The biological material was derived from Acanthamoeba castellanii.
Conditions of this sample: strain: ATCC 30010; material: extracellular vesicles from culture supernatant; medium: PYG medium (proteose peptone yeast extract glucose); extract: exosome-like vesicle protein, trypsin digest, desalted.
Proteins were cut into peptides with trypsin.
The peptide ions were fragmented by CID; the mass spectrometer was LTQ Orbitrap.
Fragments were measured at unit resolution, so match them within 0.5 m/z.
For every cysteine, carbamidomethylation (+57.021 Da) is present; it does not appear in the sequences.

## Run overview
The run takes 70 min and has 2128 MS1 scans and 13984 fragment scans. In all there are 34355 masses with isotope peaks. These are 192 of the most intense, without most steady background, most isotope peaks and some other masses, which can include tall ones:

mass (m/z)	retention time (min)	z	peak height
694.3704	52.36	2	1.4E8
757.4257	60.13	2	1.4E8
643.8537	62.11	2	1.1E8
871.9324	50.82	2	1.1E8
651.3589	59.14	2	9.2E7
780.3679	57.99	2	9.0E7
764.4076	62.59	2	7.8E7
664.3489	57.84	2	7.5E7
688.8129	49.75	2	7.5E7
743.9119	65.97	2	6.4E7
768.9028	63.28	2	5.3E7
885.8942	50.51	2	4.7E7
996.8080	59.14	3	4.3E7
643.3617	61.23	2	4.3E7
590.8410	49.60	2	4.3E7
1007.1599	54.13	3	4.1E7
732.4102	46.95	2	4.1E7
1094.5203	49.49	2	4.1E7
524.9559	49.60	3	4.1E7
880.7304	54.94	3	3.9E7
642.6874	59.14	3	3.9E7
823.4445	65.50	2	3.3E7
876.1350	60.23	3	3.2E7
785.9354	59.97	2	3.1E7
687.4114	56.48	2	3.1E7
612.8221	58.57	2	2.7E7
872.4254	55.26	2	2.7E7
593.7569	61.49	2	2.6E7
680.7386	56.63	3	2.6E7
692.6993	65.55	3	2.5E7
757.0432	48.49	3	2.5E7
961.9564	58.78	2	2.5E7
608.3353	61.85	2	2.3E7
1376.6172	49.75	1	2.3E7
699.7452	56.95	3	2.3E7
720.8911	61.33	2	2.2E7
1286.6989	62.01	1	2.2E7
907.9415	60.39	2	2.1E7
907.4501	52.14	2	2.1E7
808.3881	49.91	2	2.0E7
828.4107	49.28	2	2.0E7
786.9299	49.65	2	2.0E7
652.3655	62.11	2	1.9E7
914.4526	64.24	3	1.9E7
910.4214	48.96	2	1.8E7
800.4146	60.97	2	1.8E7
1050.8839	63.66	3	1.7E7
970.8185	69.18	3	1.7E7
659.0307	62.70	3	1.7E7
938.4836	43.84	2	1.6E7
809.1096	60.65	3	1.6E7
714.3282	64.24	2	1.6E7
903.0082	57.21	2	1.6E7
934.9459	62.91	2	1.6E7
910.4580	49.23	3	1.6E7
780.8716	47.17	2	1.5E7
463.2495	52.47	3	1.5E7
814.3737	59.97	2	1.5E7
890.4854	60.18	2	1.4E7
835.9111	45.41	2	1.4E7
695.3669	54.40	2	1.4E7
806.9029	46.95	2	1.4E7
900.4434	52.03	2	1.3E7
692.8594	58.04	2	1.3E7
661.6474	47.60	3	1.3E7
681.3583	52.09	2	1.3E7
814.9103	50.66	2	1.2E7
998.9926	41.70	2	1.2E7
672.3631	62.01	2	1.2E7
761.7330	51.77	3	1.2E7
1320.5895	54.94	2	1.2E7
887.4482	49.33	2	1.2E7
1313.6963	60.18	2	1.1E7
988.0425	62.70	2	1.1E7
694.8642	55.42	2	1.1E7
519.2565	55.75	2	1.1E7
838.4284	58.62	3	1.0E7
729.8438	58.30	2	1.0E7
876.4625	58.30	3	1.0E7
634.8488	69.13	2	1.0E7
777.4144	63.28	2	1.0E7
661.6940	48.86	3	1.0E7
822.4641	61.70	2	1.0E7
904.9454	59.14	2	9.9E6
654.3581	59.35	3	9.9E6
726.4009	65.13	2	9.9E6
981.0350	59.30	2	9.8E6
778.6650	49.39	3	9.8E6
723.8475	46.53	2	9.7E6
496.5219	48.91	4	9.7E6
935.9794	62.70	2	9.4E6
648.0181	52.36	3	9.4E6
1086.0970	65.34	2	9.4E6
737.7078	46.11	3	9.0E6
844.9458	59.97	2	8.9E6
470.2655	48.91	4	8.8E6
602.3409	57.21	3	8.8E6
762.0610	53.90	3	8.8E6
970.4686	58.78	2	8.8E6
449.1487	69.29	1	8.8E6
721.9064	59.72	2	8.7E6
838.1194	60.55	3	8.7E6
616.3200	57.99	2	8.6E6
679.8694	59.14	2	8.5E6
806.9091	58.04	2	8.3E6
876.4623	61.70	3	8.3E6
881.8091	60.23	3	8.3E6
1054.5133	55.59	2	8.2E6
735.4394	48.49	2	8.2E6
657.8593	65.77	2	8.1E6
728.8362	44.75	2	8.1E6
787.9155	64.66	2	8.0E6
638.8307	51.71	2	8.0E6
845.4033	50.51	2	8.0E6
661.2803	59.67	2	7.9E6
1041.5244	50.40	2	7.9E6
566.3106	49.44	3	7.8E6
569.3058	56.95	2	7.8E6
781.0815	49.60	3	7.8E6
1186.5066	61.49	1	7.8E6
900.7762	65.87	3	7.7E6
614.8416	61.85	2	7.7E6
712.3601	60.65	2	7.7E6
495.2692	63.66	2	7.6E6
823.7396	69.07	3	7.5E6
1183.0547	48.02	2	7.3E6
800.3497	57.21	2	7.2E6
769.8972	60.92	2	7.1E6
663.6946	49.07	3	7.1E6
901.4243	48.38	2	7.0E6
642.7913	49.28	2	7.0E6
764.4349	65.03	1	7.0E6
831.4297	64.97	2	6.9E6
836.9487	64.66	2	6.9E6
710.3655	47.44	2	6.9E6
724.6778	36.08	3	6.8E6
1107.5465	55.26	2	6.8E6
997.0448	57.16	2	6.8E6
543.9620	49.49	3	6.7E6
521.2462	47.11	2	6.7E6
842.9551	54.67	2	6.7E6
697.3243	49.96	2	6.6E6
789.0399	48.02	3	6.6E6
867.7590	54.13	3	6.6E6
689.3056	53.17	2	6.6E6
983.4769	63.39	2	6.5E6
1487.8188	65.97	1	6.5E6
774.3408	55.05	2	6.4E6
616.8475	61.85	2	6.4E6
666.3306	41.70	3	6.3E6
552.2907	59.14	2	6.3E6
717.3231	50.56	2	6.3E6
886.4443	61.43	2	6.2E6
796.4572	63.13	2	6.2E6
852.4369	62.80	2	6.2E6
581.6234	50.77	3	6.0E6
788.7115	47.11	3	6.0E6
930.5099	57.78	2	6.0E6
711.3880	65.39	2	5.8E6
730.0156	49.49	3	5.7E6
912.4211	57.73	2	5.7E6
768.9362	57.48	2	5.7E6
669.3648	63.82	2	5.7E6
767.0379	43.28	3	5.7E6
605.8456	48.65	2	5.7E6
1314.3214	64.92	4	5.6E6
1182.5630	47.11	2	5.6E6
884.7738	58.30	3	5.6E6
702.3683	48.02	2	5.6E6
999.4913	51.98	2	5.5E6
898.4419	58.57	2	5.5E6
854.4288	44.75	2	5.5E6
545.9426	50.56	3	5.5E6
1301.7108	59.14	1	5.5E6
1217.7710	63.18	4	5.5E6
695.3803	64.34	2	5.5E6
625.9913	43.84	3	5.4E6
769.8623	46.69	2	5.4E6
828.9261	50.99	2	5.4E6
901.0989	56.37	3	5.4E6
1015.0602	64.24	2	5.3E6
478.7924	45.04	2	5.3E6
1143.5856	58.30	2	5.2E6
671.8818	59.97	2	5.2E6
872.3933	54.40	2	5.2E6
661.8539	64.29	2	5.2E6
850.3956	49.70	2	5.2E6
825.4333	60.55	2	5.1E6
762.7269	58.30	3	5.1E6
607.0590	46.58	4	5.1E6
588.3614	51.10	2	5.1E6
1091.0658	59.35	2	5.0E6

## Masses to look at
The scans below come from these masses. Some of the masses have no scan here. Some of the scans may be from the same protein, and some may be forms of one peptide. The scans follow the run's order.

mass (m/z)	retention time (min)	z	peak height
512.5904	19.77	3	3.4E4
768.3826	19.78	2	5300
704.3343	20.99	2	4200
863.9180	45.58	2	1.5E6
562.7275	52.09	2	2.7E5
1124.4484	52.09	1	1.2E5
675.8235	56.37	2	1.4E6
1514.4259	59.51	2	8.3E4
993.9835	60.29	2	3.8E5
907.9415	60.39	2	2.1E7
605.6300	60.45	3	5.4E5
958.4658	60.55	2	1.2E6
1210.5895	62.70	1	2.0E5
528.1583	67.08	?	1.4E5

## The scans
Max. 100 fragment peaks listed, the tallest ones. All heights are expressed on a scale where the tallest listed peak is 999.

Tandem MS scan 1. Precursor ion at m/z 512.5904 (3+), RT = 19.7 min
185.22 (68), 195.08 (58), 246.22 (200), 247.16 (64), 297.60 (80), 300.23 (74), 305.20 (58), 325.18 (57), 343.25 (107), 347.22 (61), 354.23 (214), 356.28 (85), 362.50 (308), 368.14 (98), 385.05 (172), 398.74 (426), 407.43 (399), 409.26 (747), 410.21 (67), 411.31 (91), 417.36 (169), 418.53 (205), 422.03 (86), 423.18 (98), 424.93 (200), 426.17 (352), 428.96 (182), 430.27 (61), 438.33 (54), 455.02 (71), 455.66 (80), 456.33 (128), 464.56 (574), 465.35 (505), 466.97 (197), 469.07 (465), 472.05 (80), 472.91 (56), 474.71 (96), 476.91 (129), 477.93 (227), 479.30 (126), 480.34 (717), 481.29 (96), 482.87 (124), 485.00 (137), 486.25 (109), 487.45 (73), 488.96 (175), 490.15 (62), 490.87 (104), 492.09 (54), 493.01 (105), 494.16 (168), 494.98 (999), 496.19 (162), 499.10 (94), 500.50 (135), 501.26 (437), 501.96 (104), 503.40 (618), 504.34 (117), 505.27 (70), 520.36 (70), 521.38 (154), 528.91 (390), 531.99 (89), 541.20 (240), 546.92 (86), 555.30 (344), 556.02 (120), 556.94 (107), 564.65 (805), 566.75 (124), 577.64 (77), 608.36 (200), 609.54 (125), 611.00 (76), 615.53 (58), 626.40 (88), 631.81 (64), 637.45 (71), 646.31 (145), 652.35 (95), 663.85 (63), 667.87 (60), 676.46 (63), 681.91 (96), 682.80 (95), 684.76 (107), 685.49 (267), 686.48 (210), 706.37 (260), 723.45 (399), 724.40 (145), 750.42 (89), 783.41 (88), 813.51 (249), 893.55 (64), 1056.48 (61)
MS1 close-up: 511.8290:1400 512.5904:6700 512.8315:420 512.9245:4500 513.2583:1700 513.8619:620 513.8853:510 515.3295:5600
What each peak is: 246.22 = y2; 343.25 = b8²⁺; 362.50 = y6²⁺; 407.43 = b9²⁺; 409.26 = y3; 410.21 = y3 isotope; 426.17 = y7²⁺; 438.33 = b5-H2O; 456.33 = b5; 464.56 = b10²⁺; 480.34 = y4; 481.29 = y4 isotope; 528.91 = b11²⁺; 555.30 = b12-H2O²⁺; 564.65 = b12²⁺; 608.36 = y5; 685.49 = b8; 706.37 = y6-NH3; 723.45 = y6; 724.40 = y6 isotope; 813.51 = b9; 1056.48 = b11
Candidates:
1. KGQAATGAQDQAYAR - near certain, 99%
Protein: linoleate 8R-lipoxygenase (ACA1_097600, L8GJT1)

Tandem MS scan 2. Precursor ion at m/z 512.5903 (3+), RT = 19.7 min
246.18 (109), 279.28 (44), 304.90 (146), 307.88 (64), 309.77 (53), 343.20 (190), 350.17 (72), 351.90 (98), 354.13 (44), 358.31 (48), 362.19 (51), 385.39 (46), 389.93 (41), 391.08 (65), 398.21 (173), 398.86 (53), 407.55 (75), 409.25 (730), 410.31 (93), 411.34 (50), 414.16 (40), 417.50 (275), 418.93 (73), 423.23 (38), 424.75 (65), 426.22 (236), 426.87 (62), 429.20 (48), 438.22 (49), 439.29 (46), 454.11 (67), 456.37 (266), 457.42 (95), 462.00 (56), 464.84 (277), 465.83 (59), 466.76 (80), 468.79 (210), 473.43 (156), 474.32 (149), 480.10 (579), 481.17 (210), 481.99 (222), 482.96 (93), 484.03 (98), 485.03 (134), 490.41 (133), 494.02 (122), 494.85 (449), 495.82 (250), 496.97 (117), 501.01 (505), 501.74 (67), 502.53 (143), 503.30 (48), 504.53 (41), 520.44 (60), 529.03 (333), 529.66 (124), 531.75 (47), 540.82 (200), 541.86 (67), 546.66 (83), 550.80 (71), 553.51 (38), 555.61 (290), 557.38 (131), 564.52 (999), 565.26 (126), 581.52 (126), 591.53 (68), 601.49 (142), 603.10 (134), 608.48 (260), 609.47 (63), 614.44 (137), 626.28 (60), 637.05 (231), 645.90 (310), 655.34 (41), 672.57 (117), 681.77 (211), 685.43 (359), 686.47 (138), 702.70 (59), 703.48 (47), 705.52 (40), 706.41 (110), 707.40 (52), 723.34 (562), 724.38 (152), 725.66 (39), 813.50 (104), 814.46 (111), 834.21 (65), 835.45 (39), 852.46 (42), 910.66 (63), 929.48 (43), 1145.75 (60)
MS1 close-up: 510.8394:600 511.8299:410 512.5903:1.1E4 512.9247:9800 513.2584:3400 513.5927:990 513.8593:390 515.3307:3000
The same precursor as scan 1 and at about the same time. The peaks in common include that scan's b11²⁺, b12²⁺, y2, y3, y4, y5, y6 and y7²⁺.
What each peak is: 246.18 = y2; 304.90 = y5²⁺; 307.88 = b7²⁺; 343.20 = b8²⁺; 385.39 = b4; 409.25 = y3; 410.31 = y3 isotope; 426.22 = y7²⁺; 456.37 = b5; 457.42 = b5 isotope; 462.00 = y8²⁺; 464.84 = b10²⁺; 480.10 = y4; 481.17 = y4 isotope; 490.41 = y9²⁺; 529.03 = b11²⁺; 540.82 = y10²⁺; 557.38 = b6; 564.52 = b12²⁺; 608.48 = y5; 609.47 = y5 isotope; 614.44 = b7; 637.05 = b13-H2O²⁺; 645.90 = b13²⁺; 672.57 = b14-H2O²⁺; 681.77 = b14²⁺; 685.43 = b8; 686.47 = b8 isotope; 706.41 = y6-NH3; 707.40 = y6-NH3 isotope; 723.34 = y6; 724.38 = y6 isotope; 813.50 = b9
Candidates:
1. KGQAATGAQDQAYAR - near certain, 99%
Protein: linoleate 8R-lipoxygenase (ACA1_097600, L8GJT1)

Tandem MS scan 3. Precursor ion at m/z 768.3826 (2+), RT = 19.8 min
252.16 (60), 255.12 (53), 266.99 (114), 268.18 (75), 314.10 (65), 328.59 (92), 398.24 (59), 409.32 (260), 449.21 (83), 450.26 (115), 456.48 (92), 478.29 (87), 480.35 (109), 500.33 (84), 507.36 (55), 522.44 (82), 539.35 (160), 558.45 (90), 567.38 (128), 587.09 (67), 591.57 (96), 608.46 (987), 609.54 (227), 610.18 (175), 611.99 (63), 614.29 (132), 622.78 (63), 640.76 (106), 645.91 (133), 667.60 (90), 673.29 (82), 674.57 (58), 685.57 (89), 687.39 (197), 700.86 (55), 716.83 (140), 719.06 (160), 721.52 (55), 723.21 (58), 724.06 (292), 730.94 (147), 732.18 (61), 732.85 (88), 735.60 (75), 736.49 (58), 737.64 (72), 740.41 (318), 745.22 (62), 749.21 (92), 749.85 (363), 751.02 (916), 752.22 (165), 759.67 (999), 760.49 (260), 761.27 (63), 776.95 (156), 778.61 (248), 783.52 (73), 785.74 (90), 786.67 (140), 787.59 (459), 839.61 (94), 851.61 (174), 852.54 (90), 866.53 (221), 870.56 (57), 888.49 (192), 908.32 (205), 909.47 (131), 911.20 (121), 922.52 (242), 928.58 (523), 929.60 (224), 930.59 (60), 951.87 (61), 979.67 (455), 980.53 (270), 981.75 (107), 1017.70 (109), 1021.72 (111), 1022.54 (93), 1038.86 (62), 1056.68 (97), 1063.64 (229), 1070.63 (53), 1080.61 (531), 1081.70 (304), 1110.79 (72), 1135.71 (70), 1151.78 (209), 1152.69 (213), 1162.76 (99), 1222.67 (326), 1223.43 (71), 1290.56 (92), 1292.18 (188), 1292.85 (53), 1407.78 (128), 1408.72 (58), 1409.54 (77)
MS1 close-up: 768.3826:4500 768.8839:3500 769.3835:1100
The same neutral mass as scan 1, at another charge and at about the same time. Recurring here: that scan's b5, b8, b11, y3, y4 and y5.
What each peak is: 409.32 = y3; 456.48 = b5; 480.35 = y4; 539.35 = b6-H2O; 608.46 = y5; 609.54 = y5 isotope; 611.99 = y12²⁺; 614.29 = b7; 685.57 = b8; 759.67 = precursor-H2O²⁺; 851.61 = y7; 852.54 = y7 isotope; 922.52 = y8; 928.58 = b10; 929.60 = b10 isotope; 979.67 = y9; 980.53 = y9 isotope; 1056.68 = b11; 1080.61 = y10; 1081.70 = y10 isotope; 1151.78 = y11; 1222.67 = y12; 1407.78 = y14; 1408.72 = y14 isotope
Candidates:
1. KGQAATGAQDQAYAR - near certain, 99%
Protein: linoleate 8R-lipoxygenase (ACA1_097600, L8GJT1)

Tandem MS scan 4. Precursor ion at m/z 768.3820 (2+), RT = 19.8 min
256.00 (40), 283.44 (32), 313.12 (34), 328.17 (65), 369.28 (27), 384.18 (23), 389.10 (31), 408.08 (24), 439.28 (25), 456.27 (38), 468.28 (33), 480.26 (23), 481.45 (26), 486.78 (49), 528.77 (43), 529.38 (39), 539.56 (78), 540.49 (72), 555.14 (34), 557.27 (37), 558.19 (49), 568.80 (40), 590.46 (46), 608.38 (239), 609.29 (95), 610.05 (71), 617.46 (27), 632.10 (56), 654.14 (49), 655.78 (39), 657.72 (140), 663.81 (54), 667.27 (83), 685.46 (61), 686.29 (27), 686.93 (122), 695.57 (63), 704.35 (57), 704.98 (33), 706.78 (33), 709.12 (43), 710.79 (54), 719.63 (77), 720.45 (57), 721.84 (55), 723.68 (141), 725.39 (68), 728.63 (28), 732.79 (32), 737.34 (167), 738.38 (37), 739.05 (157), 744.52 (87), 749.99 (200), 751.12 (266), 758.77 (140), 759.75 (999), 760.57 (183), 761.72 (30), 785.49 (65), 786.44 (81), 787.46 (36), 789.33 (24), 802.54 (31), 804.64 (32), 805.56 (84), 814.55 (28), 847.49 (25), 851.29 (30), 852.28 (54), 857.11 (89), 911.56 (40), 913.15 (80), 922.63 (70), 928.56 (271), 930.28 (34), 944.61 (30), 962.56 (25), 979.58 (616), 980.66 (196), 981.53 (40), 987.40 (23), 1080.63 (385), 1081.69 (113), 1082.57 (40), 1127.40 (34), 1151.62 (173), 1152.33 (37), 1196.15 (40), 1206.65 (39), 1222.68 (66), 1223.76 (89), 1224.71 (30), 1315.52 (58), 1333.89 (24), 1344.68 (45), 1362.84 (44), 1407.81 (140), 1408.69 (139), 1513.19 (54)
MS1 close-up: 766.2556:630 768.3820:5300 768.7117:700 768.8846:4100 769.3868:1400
Same neutral mass as scan 1, at another charge and at about the same time. Recurring here: scan 1's b5, b8 and y5.
What each peak is: 439.28 = b5-NH3; 456.27 = b5; 529.38 = a6; 590.46 = y5-H2O; 608.38 = y5; 609.29 = y5 isotope; 685.46 = b8; 686.29 = b8 isotope; 759.75 = precursor-H2O²⁺; 785.49 = a9; 911.56 = b10-NH3; 922.63 = y8; 928.56 = b10; 962.56 = y9-NH3; 979.58 = y9; 980.66 = y9 isotope; 1080.63 = y10; 1081.69 = y10 isotope; 1151.62 = y11; 1222.68 = y12; 1344.68 = b14-NH3; 1407.81 = y14; 1408.69 = y14 isotope
Candidates:
1. KGQAATGAQDQAYAR - near certain, 99%
Protein: linoleate 8R-lipoxygenase (ACA1_097600, L8GJT1)

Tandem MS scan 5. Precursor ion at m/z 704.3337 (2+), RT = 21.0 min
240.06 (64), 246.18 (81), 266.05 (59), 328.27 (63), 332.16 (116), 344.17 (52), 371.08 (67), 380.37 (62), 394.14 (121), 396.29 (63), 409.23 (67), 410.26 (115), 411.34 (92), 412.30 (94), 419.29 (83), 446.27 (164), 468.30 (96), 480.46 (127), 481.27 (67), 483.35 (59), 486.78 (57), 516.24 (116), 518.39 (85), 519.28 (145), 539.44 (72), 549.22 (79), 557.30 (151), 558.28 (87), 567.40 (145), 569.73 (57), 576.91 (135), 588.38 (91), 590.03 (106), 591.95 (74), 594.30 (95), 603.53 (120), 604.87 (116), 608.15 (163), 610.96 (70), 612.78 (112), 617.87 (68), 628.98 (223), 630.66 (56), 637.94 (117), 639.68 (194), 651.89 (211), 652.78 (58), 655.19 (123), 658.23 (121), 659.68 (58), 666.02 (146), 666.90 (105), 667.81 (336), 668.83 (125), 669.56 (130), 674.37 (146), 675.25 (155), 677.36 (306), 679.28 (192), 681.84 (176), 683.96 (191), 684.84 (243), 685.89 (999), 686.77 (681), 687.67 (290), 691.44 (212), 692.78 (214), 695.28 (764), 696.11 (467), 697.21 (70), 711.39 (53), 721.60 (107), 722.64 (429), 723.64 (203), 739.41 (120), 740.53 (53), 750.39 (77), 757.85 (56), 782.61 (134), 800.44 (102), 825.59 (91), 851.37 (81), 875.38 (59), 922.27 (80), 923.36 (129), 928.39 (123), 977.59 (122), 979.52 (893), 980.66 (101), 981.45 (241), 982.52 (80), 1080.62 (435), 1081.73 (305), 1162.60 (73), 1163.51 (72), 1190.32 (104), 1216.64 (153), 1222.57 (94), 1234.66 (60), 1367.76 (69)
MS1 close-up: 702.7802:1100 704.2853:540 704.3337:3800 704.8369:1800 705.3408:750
Compared with scan 2, this peptide measures about 128.10 Da lighter. Shared peaks include scan 2's y2, y3, y4 and y5. Shifted by that mass: scan 2's b5 to 328.27 (b4 here), b8 to 557.30 (b7 here).
What each peak is: 240.06 = b3-NH3; 246.18 = y2; 328.27 = b4; 409.23 = y3; 412.30 = b5-NH3; 468.30 = b6-H2O; 480.46 = y4; 539.44 = b7-H2O; 557.30 = b7; 608.15 = y5; 695.28 = precursor-H2O²⁺; 800.44 = b9; 851.37 = y7; 928.39 = b10; 979.52 = y9; 980.66 = y9 isotope; 981.45 = b11-H2O; 1080.62 = y10; 1081.73 = y10 isotope; 1162.60 = b12; 1216.64 = b13-NH3; 1222.57 = y12
Candidates:
1. GQAATGAQDQAYAR - near certain, 99%
Protein: linoleate 8R-lipoxygenase (ACA1_097600, L8GJT1)

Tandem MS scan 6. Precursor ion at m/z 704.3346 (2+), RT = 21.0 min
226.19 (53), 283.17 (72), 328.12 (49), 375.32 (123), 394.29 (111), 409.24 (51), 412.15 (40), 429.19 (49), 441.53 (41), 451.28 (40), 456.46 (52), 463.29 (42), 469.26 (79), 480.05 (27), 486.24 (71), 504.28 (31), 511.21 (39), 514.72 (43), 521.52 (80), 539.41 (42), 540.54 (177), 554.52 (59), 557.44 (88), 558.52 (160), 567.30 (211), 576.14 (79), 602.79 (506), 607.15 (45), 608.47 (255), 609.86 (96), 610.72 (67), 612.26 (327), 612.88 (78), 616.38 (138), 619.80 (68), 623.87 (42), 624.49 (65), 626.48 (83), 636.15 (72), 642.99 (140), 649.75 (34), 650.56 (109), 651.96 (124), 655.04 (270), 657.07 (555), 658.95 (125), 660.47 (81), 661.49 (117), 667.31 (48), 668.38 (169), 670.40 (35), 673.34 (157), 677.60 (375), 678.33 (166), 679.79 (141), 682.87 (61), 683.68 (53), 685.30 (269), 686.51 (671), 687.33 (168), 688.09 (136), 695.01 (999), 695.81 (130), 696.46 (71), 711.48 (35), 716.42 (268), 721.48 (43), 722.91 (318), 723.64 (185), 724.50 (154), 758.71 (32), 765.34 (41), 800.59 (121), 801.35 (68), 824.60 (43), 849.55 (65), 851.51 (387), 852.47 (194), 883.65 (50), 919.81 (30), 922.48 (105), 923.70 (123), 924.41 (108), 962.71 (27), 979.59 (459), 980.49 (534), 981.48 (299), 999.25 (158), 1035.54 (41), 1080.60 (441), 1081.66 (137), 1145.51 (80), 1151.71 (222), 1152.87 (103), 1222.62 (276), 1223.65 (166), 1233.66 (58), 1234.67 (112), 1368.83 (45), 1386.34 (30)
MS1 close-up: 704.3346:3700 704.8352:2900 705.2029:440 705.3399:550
Same precursor as scan 5 and at about the same time. The peaks in common include scan 5's b7, b9, y3, y5, y7, y9, y10 and y12.
What each peak is: 328.12 = b4; 409.24 = y3; 412.15 = b5-NH3; 429.19 = b5; 463.29 = y4-NH3; 469.26 = b6-NH3; 486.24 = b6; 539.41 = b7-H2O; 557.44 = b7; 608.47 = y5; 612.26 = y12²⁺; 668.38 = b8-NH3; 685.30 = b8; 695.01 = precursor-H2O²⁺; 723.64 = y6; 800.59 = b9; 851.51 = y7; 852.47 = y7 isotope; 922.48 = y8; 979.59 = y9; 1080.60 = y10; 1081.66 = y10 isotope; 1145.51 = b12-NH3; 1151.71 = y11; 1152.87 = y11 isotope; 1222.62 = y12; 1223.65 = y12 isotope; 1233.66 = b13
Candidates:
1. GQAATGAQDQAYAR - near certain, 99%
Protein: linoleate 8R-lipoxygenase (ACA1_097600, L8GJT1)

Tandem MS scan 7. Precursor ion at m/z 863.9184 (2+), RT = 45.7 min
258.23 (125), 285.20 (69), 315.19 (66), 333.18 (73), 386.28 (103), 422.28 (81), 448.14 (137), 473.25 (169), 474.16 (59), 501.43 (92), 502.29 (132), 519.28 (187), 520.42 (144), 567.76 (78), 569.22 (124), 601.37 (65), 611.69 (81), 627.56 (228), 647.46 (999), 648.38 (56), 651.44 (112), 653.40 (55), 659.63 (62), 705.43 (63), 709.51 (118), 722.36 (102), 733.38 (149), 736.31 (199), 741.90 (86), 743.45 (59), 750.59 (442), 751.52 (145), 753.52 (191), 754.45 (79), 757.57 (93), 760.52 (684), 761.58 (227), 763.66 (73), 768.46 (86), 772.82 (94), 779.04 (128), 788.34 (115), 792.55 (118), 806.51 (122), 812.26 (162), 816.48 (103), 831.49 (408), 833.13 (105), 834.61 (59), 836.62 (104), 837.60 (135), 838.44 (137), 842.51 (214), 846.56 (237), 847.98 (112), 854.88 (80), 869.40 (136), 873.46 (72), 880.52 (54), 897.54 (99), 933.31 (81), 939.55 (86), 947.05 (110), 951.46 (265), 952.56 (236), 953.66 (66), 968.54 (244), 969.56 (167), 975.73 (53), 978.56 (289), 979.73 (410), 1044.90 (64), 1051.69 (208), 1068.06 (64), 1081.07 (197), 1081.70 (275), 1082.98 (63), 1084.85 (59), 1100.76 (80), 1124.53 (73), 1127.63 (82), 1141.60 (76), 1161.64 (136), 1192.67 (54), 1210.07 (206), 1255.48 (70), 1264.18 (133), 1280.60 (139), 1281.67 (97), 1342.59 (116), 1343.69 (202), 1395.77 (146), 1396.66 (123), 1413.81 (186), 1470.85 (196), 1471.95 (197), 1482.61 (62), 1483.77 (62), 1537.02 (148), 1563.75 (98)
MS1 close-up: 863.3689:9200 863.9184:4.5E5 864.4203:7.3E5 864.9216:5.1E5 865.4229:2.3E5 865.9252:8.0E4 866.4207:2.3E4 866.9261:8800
What each peak is: none
Candidates: no peptide assigned

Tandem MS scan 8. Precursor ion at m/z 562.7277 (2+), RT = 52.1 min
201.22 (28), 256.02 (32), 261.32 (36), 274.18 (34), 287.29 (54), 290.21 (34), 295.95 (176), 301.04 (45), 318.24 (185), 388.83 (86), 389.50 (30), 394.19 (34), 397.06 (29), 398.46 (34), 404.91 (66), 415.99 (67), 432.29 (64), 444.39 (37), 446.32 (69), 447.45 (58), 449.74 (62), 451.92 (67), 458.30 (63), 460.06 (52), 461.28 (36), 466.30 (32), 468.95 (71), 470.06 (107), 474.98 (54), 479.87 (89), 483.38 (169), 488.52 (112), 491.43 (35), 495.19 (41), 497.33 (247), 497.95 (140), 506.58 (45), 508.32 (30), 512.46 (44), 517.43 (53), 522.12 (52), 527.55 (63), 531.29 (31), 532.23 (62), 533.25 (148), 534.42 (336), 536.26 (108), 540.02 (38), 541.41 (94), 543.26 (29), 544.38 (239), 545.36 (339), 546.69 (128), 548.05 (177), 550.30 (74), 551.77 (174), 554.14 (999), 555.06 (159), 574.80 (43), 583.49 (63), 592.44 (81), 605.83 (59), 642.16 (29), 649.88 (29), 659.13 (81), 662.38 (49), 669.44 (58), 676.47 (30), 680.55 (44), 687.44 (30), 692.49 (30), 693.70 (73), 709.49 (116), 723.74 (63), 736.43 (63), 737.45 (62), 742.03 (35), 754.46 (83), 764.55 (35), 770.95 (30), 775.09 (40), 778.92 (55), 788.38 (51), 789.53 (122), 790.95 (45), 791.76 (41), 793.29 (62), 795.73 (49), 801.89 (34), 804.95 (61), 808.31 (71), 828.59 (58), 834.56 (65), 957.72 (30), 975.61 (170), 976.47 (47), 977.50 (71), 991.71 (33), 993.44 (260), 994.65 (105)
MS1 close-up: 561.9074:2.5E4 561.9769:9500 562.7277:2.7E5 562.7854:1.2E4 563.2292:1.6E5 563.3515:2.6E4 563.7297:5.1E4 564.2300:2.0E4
What each peak is: 274.18 = b2; 318.24 = y2; 432.29 = y3; 446.32 = b4; 533.25 = b5; 554.14 = precursor-H2O²⁺; 592.44 = y4; 736.43 = y6; 993.44 = b8
Candidates:
1. SWDGSCNWL - near certain, 99%
Protein: linoleate 8R-lipoxygenase (ACA1_097600, L8GJT1)

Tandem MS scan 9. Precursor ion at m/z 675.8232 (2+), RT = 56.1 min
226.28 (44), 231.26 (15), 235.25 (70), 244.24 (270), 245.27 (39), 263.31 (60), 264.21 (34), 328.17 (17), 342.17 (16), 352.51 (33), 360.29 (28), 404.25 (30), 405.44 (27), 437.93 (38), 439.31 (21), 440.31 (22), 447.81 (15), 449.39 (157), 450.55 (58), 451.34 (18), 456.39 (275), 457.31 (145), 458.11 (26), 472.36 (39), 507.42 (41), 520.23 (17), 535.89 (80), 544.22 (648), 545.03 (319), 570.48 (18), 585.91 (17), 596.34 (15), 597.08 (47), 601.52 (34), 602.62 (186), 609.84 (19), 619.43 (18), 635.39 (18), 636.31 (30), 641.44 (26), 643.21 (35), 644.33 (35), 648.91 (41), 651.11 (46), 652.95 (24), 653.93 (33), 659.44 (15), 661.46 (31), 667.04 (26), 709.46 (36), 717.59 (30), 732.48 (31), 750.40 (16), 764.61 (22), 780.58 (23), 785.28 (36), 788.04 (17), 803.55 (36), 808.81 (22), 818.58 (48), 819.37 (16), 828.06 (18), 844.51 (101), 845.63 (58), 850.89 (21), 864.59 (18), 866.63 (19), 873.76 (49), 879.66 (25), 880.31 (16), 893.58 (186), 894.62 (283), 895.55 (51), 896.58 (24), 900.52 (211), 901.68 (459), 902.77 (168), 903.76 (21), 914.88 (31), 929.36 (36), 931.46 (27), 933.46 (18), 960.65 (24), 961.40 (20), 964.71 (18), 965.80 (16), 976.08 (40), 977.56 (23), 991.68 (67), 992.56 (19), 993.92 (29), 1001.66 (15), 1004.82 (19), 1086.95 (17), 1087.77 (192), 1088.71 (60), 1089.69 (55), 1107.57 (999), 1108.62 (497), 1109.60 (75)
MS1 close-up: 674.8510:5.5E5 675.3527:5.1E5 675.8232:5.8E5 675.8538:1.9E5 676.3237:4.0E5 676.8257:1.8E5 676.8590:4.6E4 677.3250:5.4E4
What each peak is: 226.28 = y2-H2O; 244.24 = y2; 360.29 = b3; 472.36 = y4; 507.42 = b4; 601.52 = y5; 602.62 = y10²⁺; 732.48 = b6-H2O; 844.51 = y7; 845.63 = y7 isotope; 991.68 = y8; 1107.57 = b9; 1108.62 = b9 isotope
Candidates:
1. FPDFGWEIDPK - near certain, 98%
Protein: linoleate 8R-lipoxygenase (ACA1_097600, L8GJT1)

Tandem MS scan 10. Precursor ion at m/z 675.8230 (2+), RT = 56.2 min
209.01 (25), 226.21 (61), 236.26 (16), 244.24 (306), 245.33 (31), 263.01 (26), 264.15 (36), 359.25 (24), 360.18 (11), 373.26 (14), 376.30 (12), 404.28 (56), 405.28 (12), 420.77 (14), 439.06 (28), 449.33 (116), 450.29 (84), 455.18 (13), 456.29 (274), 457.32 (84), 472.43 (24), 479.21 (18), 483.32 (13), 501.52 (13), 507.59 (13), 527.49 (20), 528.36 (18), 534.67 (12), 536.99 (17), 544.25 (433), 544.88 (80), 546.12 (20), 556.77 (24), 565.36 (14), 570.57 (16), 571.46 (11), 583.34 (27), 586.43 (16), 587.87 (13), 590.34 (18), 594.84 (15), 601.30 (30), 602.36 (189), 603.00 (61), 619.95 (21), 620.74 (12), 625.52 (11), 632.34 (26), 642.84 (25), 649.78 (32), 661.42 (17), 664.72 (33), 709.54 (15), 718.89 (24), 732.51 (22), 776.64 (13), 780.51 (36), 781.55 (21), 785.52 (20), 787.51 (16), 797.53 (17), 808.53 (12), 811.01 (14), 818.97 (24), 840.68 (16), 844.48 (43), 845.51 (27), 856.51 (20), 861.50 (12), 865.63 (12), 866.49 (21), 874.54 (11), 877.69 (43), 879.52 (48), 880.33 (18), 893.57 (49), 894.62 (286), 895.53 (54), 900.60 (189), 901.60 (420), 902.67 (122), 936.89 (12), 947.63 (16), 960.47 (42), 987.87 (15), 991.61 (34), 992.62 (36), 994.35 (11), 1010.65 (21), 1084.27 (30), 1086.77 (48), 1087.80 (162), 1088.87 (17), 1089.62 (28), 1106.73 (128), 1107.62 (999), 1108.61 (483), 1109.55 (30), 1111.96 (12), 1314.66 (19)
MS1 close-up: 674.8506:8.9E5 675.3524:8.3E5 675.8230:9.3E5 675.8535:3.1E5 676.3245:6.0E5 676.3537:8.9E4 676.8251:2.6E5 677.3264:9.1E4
Same precursor as scan 9 and at about the same time. Recurring here: scan 9's b9, y2, y4, y7, y8 and y10²⁺.
What each peak is: 226.21 = y2-H2O; 244.24 = y2; 359.25 = y3; 472.43 = y4; 544.88 = y9-H2O²⁺; 583.34 = y5-H2O; 602.36 = y10²⁺; 732.51 = b6-H2O; 844.48 = y7; 845.51 = y7 isotope; 879.52 = b7; 880.33 = b7 isotope; 991.61 = y8; 992.62 = b8; 1106.73 = y9; 1107.62 = b9; 1108.61 = b9 isotope
Candidates:
1. FPDFGWEIDPK - near certain, 99%
Protein: linoleate 8R-lipoxygenase (ACA1_097600, L8GJT1)

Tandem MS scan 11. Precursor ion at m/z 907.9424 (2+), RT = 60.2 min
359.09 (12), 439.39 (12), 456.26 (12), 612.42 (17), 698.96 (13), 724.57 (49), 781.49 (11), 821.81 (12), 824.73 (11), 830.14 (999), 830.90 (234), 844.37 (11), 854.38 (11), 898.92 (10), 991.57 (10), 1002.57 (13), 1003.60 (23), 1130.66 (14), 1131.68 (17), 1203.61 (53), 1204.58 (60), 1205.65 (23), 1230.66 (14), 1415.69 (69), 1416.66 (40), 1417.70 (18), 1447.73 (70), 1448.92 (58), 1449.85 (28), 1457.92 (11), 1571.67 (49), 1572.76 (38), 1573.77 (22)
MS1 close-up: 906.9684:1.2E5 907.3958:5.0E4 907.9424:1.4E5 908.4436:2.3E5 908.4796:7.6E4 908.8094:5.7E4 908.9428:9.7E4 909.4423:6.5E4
What each peak is: 724.57 = y12²⁺; 830.14 = y14²⁺; 1203.61 = y10; 1447.73 = y12; 1448.92 = y12 isotope; 1571.67 = b14; 1572.76 = b14 isotope
Candidates:
1. GVPNPFPDFGWEIDPK - near certain, 99%
Protein: linoleate 8R-lipoxygenase (ACA1_097600, L8GJT1)

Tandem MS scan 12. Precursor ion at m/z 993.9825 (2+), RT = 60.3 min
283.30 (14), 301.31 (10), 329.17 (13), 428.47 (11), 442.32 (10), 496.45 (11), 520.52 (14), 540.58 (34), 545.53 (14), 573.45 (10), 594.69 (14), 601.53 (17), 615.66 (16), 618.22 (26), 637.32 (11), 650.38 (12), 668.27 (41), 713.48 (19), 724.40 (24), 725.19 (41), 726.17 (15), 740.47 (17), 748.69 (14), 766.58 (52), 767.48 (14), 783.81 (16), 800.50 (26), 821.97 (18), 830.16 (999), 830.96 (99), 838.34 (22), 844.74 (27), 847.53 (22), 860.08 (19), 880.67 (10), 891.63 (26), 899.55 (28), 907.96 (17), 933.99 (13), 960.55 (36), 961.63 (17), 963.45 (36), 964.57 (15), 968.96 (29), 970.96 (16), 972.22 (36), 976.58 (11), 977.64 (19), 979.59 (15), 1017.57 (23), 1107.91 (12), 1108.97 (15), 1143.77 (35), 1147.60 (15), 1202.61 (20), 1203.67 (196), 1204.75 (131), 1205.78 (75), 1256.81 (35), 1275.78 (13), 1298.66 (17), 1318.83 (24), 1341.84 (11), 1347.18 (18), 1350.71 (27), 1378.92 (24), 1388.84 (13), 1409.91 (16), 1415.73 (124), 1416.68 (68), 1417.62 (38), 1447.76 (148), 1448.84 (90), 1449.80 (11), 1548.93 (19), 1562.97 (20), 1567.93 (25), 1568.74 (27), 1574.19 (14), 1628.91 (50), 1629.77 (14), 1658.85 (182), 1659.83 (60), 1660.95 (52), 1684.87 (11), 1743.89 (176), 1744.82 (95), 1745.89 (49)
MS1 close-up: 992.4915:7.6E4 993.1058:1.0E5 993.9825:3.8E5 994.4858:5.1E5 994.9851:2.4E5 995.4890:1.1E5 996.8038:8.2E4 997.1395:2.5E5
Relative to scan 11, the neutral mass is about 172.08 Da heavier. Shared peaks include that scan's y10, y12, y12²⁺ and y14²⁺. Shifted by that mass: that scan's b14 to 1743.89 (b16 here).
What each peak is: 724.40 = y12²⁺; 766.58 = b8-H2O; 830.16 = y14²⁺; 1143.77 = b11; 1203.67 = y10; 1204.75 = y10 isotope; 1350.71 = y11; 1447.76 = y12; 1448.84 = y12 isotope; 1628.91 = b15; 1629.77 = b15 isotope; 1658.85 = y14; 1659.83 = y14 isotope; 1743.89 = b16; 1744.82 = b16 isotope
Candidates:
1. ATGVPNPFPDFGWEIDPK - near certain, 99%
Protein: linoleate 8R-lipoxygenase (ACA1_097600, L8GJT1)

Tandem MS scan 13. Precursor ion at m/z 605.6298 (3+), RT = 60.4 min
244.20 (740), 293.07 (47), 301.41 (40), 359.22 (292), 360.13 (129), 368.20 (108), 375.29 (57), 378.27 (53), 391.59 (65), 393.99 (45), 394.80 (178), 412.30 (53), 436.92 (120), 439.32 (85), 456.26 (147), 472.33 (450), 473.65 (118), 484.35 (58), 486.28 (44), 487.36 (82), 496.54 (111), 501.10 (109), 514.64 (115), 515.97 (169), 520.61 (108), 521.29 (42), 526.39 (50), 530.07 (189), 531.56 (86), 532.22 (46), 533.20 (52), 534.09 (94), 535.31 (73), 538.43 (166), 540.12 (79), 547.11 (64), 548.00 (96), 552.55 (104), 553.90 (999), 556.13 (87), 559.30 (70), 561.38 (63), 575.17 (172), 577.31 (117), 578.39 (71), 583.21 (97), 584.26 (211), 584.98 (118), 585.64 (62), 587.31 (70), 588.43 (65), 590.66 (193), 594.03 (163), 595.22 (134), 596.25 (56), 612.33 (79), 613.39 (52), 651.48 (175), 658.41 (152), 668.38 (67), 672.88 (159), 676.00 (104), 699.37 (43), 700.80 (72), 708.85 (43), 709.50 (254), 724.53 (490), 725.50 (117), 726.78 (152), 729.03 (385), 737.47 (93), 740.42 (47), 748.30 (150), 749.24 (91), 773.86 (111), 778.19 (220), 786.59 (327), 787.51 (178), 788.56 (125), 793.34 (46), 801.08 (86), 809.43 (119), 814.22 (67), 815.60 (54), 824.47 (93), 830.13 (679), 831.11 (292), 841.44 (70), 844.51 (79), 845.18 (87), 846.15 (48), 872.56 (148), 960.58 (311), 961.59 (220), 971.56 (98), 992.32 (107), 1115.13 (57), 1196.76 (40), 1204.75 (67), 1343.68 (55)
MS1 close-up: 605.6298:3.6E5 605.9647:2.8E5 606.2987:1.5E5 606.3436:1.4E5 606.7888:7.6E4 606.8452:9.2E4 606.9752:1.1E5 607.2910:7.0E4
Against scan 12, the neutral mass is about 172.08 Da lighter. The peaks in common include scan 12's y12²⁺ and y14²⁺. Moved by the same mass: scan 12's b11 to 971.56 (b9 here).
What each peak is: 244.20 = y2; 359.22 = y3; 368.20 = b4; 472.33 = y4; 486.28 = b9²⁺; 496.54 = y8²⁺; 553.90 = y9²⁺; 612.33 = b6; 676.00 = y11²⁺; 709.50 = b7; 724.53 = y12²⁺; 729.03 = b13²⁺; 786.59 = b14²⁺; 824.47 = b8; 830.13 = y14²⁺; 844.51 = y7; 971.56 = b9; 1343.68 = b12
Candidates:
1. GVPNPFPDFGWEIDPK - near certain, 99%
Protein: linoleate 8R-lipoxygenase (ACA1_097600, L8GJT1)

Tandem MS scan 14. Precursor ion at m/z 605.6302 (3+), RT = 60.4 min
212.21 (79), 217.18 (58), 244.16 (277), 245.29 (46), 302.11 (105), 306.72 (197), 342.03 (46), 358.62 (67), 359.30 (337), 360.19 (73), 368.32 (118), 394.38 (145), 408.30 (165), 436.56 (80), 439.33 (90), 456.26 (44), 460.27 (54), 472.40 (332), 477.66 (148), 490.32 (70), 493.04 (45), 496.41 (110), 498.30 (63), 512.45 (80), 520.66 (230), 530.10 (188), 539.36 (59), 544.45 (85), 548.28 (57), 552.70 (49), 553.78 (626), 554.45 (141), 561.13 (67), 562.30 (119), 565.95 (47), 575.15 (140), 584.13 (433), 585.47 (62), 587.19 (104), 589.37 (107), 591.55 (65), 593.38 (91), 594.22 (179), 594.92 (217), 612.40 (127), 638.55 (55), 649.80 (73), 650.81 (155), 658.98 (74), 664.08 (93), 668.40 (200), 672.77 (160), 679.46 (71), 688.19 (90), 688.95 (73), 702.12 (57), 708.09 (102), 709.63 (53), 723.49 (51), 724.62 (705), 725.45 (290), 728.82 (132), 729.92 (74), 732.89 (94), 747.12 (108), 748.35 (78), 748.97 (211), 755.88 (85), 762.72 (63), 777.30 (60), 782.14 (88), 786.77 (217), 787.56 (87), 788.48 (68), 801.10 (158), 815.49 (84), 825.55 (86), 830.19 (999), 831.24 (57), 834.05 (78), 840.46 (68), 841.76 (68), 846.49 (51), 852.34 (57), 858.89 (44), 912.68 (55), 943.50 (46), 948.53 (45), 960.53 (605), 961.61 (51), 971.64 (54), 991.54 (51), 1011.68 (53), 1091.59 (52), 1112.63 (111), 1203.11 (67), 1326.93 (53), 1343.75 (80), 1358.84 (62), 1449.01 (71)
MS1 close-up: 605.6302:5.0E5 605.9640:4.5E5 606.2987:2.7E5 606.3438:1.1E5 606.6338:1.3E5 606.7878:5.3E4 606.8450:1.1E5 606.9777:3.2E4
Same precursor as scan 13 and at about the same time. Shared peaks include that scan's b14²⁺, y2, y3, y4, y8²⁺, y9²⁺, y12²⁺ and y14²⁺.
What each peak is: 244.16 = y2; 359.30 = y3; 360.19 = y3 isotope; 368.32 = b4; 394.38 = y6²⁺; 472.40 = y4; 496.41 = y8²⁺; 553.78 = y9²⁺; 593.38 = y10-H2O²⁺; 612.40 = b6; 672.77 = b12²⁺; 709.63 = b7; 724.62 = y12²⁺; 728.82 = b13²⁺; 786.77 = b14²⁺; 830.19 = y14²⁺; 971.64 = b9; 991.54 = y8; 1343.75 = b12
Candidates:
1. GVPNPFPDFGWEIDPK - near certain, 99%
Protein: linoleate 8R-lipoxygenase (ACA1_097600, L8GJT1)

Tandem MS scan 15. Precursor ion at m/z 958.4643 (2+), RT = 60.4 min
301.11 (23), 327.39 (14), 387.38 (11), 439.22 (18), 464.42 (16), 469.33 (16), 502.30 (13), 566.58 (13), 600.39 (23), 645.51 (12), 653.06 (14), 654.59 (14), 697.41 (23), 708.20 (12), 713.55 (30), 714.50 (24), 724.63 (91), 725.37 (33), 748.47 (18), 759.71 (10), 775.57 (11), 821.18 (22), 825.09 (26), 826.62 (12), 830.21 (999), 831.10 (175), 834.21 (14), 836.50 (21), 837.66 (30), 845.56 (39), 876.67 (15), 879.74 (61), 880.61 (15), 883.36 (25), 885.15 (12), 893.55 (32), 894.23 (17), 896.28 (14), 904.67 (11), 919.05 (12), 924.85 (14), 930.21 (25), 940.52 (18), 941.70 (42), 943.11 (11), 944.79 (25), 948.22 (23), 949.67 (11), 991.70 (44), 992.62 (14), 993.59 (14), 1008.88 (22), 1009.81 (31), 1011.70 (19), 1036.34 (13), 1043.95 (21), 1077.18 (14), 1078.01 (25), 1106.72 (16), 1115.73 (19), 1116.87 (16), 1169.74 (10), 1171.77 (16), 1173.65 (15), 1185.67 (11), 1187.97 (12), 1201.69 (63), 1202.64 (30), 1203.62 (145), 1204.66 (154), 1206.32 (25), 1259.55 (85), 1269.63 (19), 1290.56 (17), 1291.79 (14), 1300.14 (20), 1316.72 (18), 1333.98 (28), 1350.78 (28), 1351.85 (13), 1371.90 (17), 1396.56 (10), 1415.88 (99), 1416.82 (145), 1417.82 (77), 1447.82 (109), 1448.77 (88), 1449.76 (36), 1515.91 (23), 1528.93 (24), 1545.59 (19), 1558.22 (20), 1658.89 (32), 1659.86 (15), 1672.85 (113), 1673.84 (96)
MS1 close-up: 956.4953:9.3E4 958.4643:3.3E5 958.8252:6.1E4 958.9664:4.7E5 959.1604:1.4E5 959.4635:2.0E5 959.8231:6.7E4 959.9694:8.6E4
Relative to scan 12, the neutral mass is about 71.04 Da lighter. The peaks in common include scan 12's y10, y11, y12, y12²⁺, y14 and y14²⁺. Shifted by that mass: scan 12's b16 to 1672.85 (b15 here).
What each peak is: 713.55 = b7; 724.63 = y12²⁺; 830.21 = y14²⁺; 879.74 = y15²⁺; 991.70 = y8; 992.62 = y8 isotope; 1203.62 = y10; 1350.78 = y11; 1351.85 = y11 isotope; 1416.82 = a13; 1447.82 = y12; 1448.77 = y12 isotope; 1658.89 = y14; 1659.86 = y14 isotope; 1672.85 = b15; 1673.84 = b15 isotope
Candidates:
1. TGVPNPFPDFGWEIDPK - near certain, 99%
Protein: linoleate 8R-lipoxygenase (ACA1_097600, L8GJT1)

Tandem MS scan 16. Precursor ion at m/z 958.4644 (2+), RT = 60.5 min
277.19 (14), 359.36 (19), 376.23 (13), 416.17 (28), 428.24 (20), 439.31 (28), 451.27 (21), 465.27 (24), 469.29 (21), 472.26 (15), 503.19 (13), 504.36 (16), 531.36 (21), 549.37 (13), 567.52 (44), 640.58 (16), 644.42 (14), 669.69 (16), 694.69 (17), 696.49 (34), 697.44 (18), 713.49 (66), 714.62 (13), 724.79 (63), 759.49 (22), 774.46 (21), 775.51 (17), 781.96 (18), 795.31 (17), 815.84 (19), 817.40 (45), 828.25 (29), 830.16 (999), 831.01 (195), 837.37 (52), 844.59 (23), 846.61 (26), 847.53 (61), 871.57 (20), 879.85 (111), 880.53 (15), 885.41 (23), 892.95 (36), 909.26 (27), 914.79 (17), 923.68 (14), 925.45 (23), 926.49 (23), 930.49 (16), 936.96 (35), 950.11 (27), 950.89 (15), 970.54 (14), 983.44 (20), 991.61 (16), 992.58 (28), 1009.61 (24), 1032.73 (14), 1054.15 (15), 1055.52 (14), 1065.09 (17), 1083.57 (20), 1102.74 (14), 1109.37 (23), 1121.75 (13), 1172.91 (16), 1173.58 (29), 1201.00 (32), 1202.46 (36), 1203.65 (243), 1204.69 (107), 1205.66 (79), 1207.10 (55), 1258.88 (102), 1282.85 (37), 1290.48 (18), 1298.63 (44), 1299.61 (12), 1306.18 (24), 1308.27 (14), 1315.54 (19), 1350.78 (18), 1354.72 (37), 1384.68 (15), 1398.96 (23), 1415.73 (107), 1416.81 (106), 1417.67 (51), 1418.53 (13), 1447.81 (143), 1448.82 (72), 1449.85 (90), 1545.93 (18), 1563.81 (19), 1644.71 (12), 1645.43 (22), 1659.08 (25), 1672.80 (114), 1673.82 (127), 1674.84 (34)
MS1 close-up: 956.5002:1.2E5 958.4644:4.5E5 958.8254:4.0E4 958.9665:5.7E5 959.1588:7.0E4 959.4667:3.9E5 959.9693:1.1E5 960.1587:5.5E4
Same precursor as scan 15 and at about the same time. Shared peaks include that scan's b7, b15, y10, y12, y14²⁺ and y15²⁺.
What each peak is: 451.27 = b5-H2O; 469.29 = b5; 696.49 = b7-NH3; 697.44 = b7-NH3 isotope; 713.49 = b7; 714.62 = b7 isotope; 830.16 = y14²⁺; 844.59 = y7; 879.85 = y15²⁺; 925.45 = b9; 1203.65 = y10; 1204.69 = y10 isotope; 1298.63 = b12-NH3; 1299.61 = b12-NH3 isotope; 1447.81 = y12; 1448.82 = y12 isotope; 1672.80 = b15; 1673.82 = b15 isotope
Candidates:
1. TGVPNPFPDFGWEIDPK - near certain, 99%
Protein: linoleate 8R-lipoxygenase (ACA1_097600, L8GJT1)

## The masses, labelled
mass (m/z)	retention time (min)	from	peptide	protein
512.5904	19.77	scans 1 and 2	KGQAATGAQDQAYAR	linoleate 8R-lipoxygenase (L8GJT1)
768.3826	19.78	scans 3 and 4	KGQAATGAQDQAYAR	linoleate 8R-lipoxygenase (L8GJT1)
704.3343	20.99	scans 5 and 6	GQAATGAQDQAYAR	linoleate 8R-lipoxygenase (L8GJT1)
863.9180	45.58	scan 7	no label	-
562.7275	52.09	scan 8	SWDGSCNWL	linoleate 8R-lipoxygenase (L8GJT1)
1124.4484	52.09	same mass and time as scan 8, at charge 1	SWDGSCNWL	linoleate 8R-lipoxygenase (L8GJT1)
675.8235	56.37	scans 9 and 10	FPDFGWEIDPK	linoleate 8R-lipoxygenase (L8GJT1)
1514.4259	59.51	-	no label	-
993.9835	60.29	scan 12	ATGVPNPFPDFGWEIDPK	linoleate 8R-lipoxygenase (L8GJT1)
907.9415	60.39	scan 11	GVPNPFPDFGWEIDPK	linoleate 8R-lipoxygenase (L8GJT1)
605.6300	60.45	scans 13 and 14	GVPNPFPDFGWEIDPK	linoleate 8R-lipoxygenase (L8GJT1)
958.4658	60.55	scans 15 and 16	TGVPNPFPDFGWEIDPK	linoleate 8R-lipoxygenase (L8GJT1)
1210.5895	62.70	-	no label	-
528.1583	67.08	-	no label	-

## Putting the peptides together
- Scans 1, 2, 3, 4, 5, 6, 8, 9, 10, 11, 12, 13, 14, 15 and 16: 7 peptides of linoleate 8R-lipoxygenase (ACA1_097600, L8GJT1). These scans cover residues 91-108, 120-128 and 130-144 of its 1175 residues.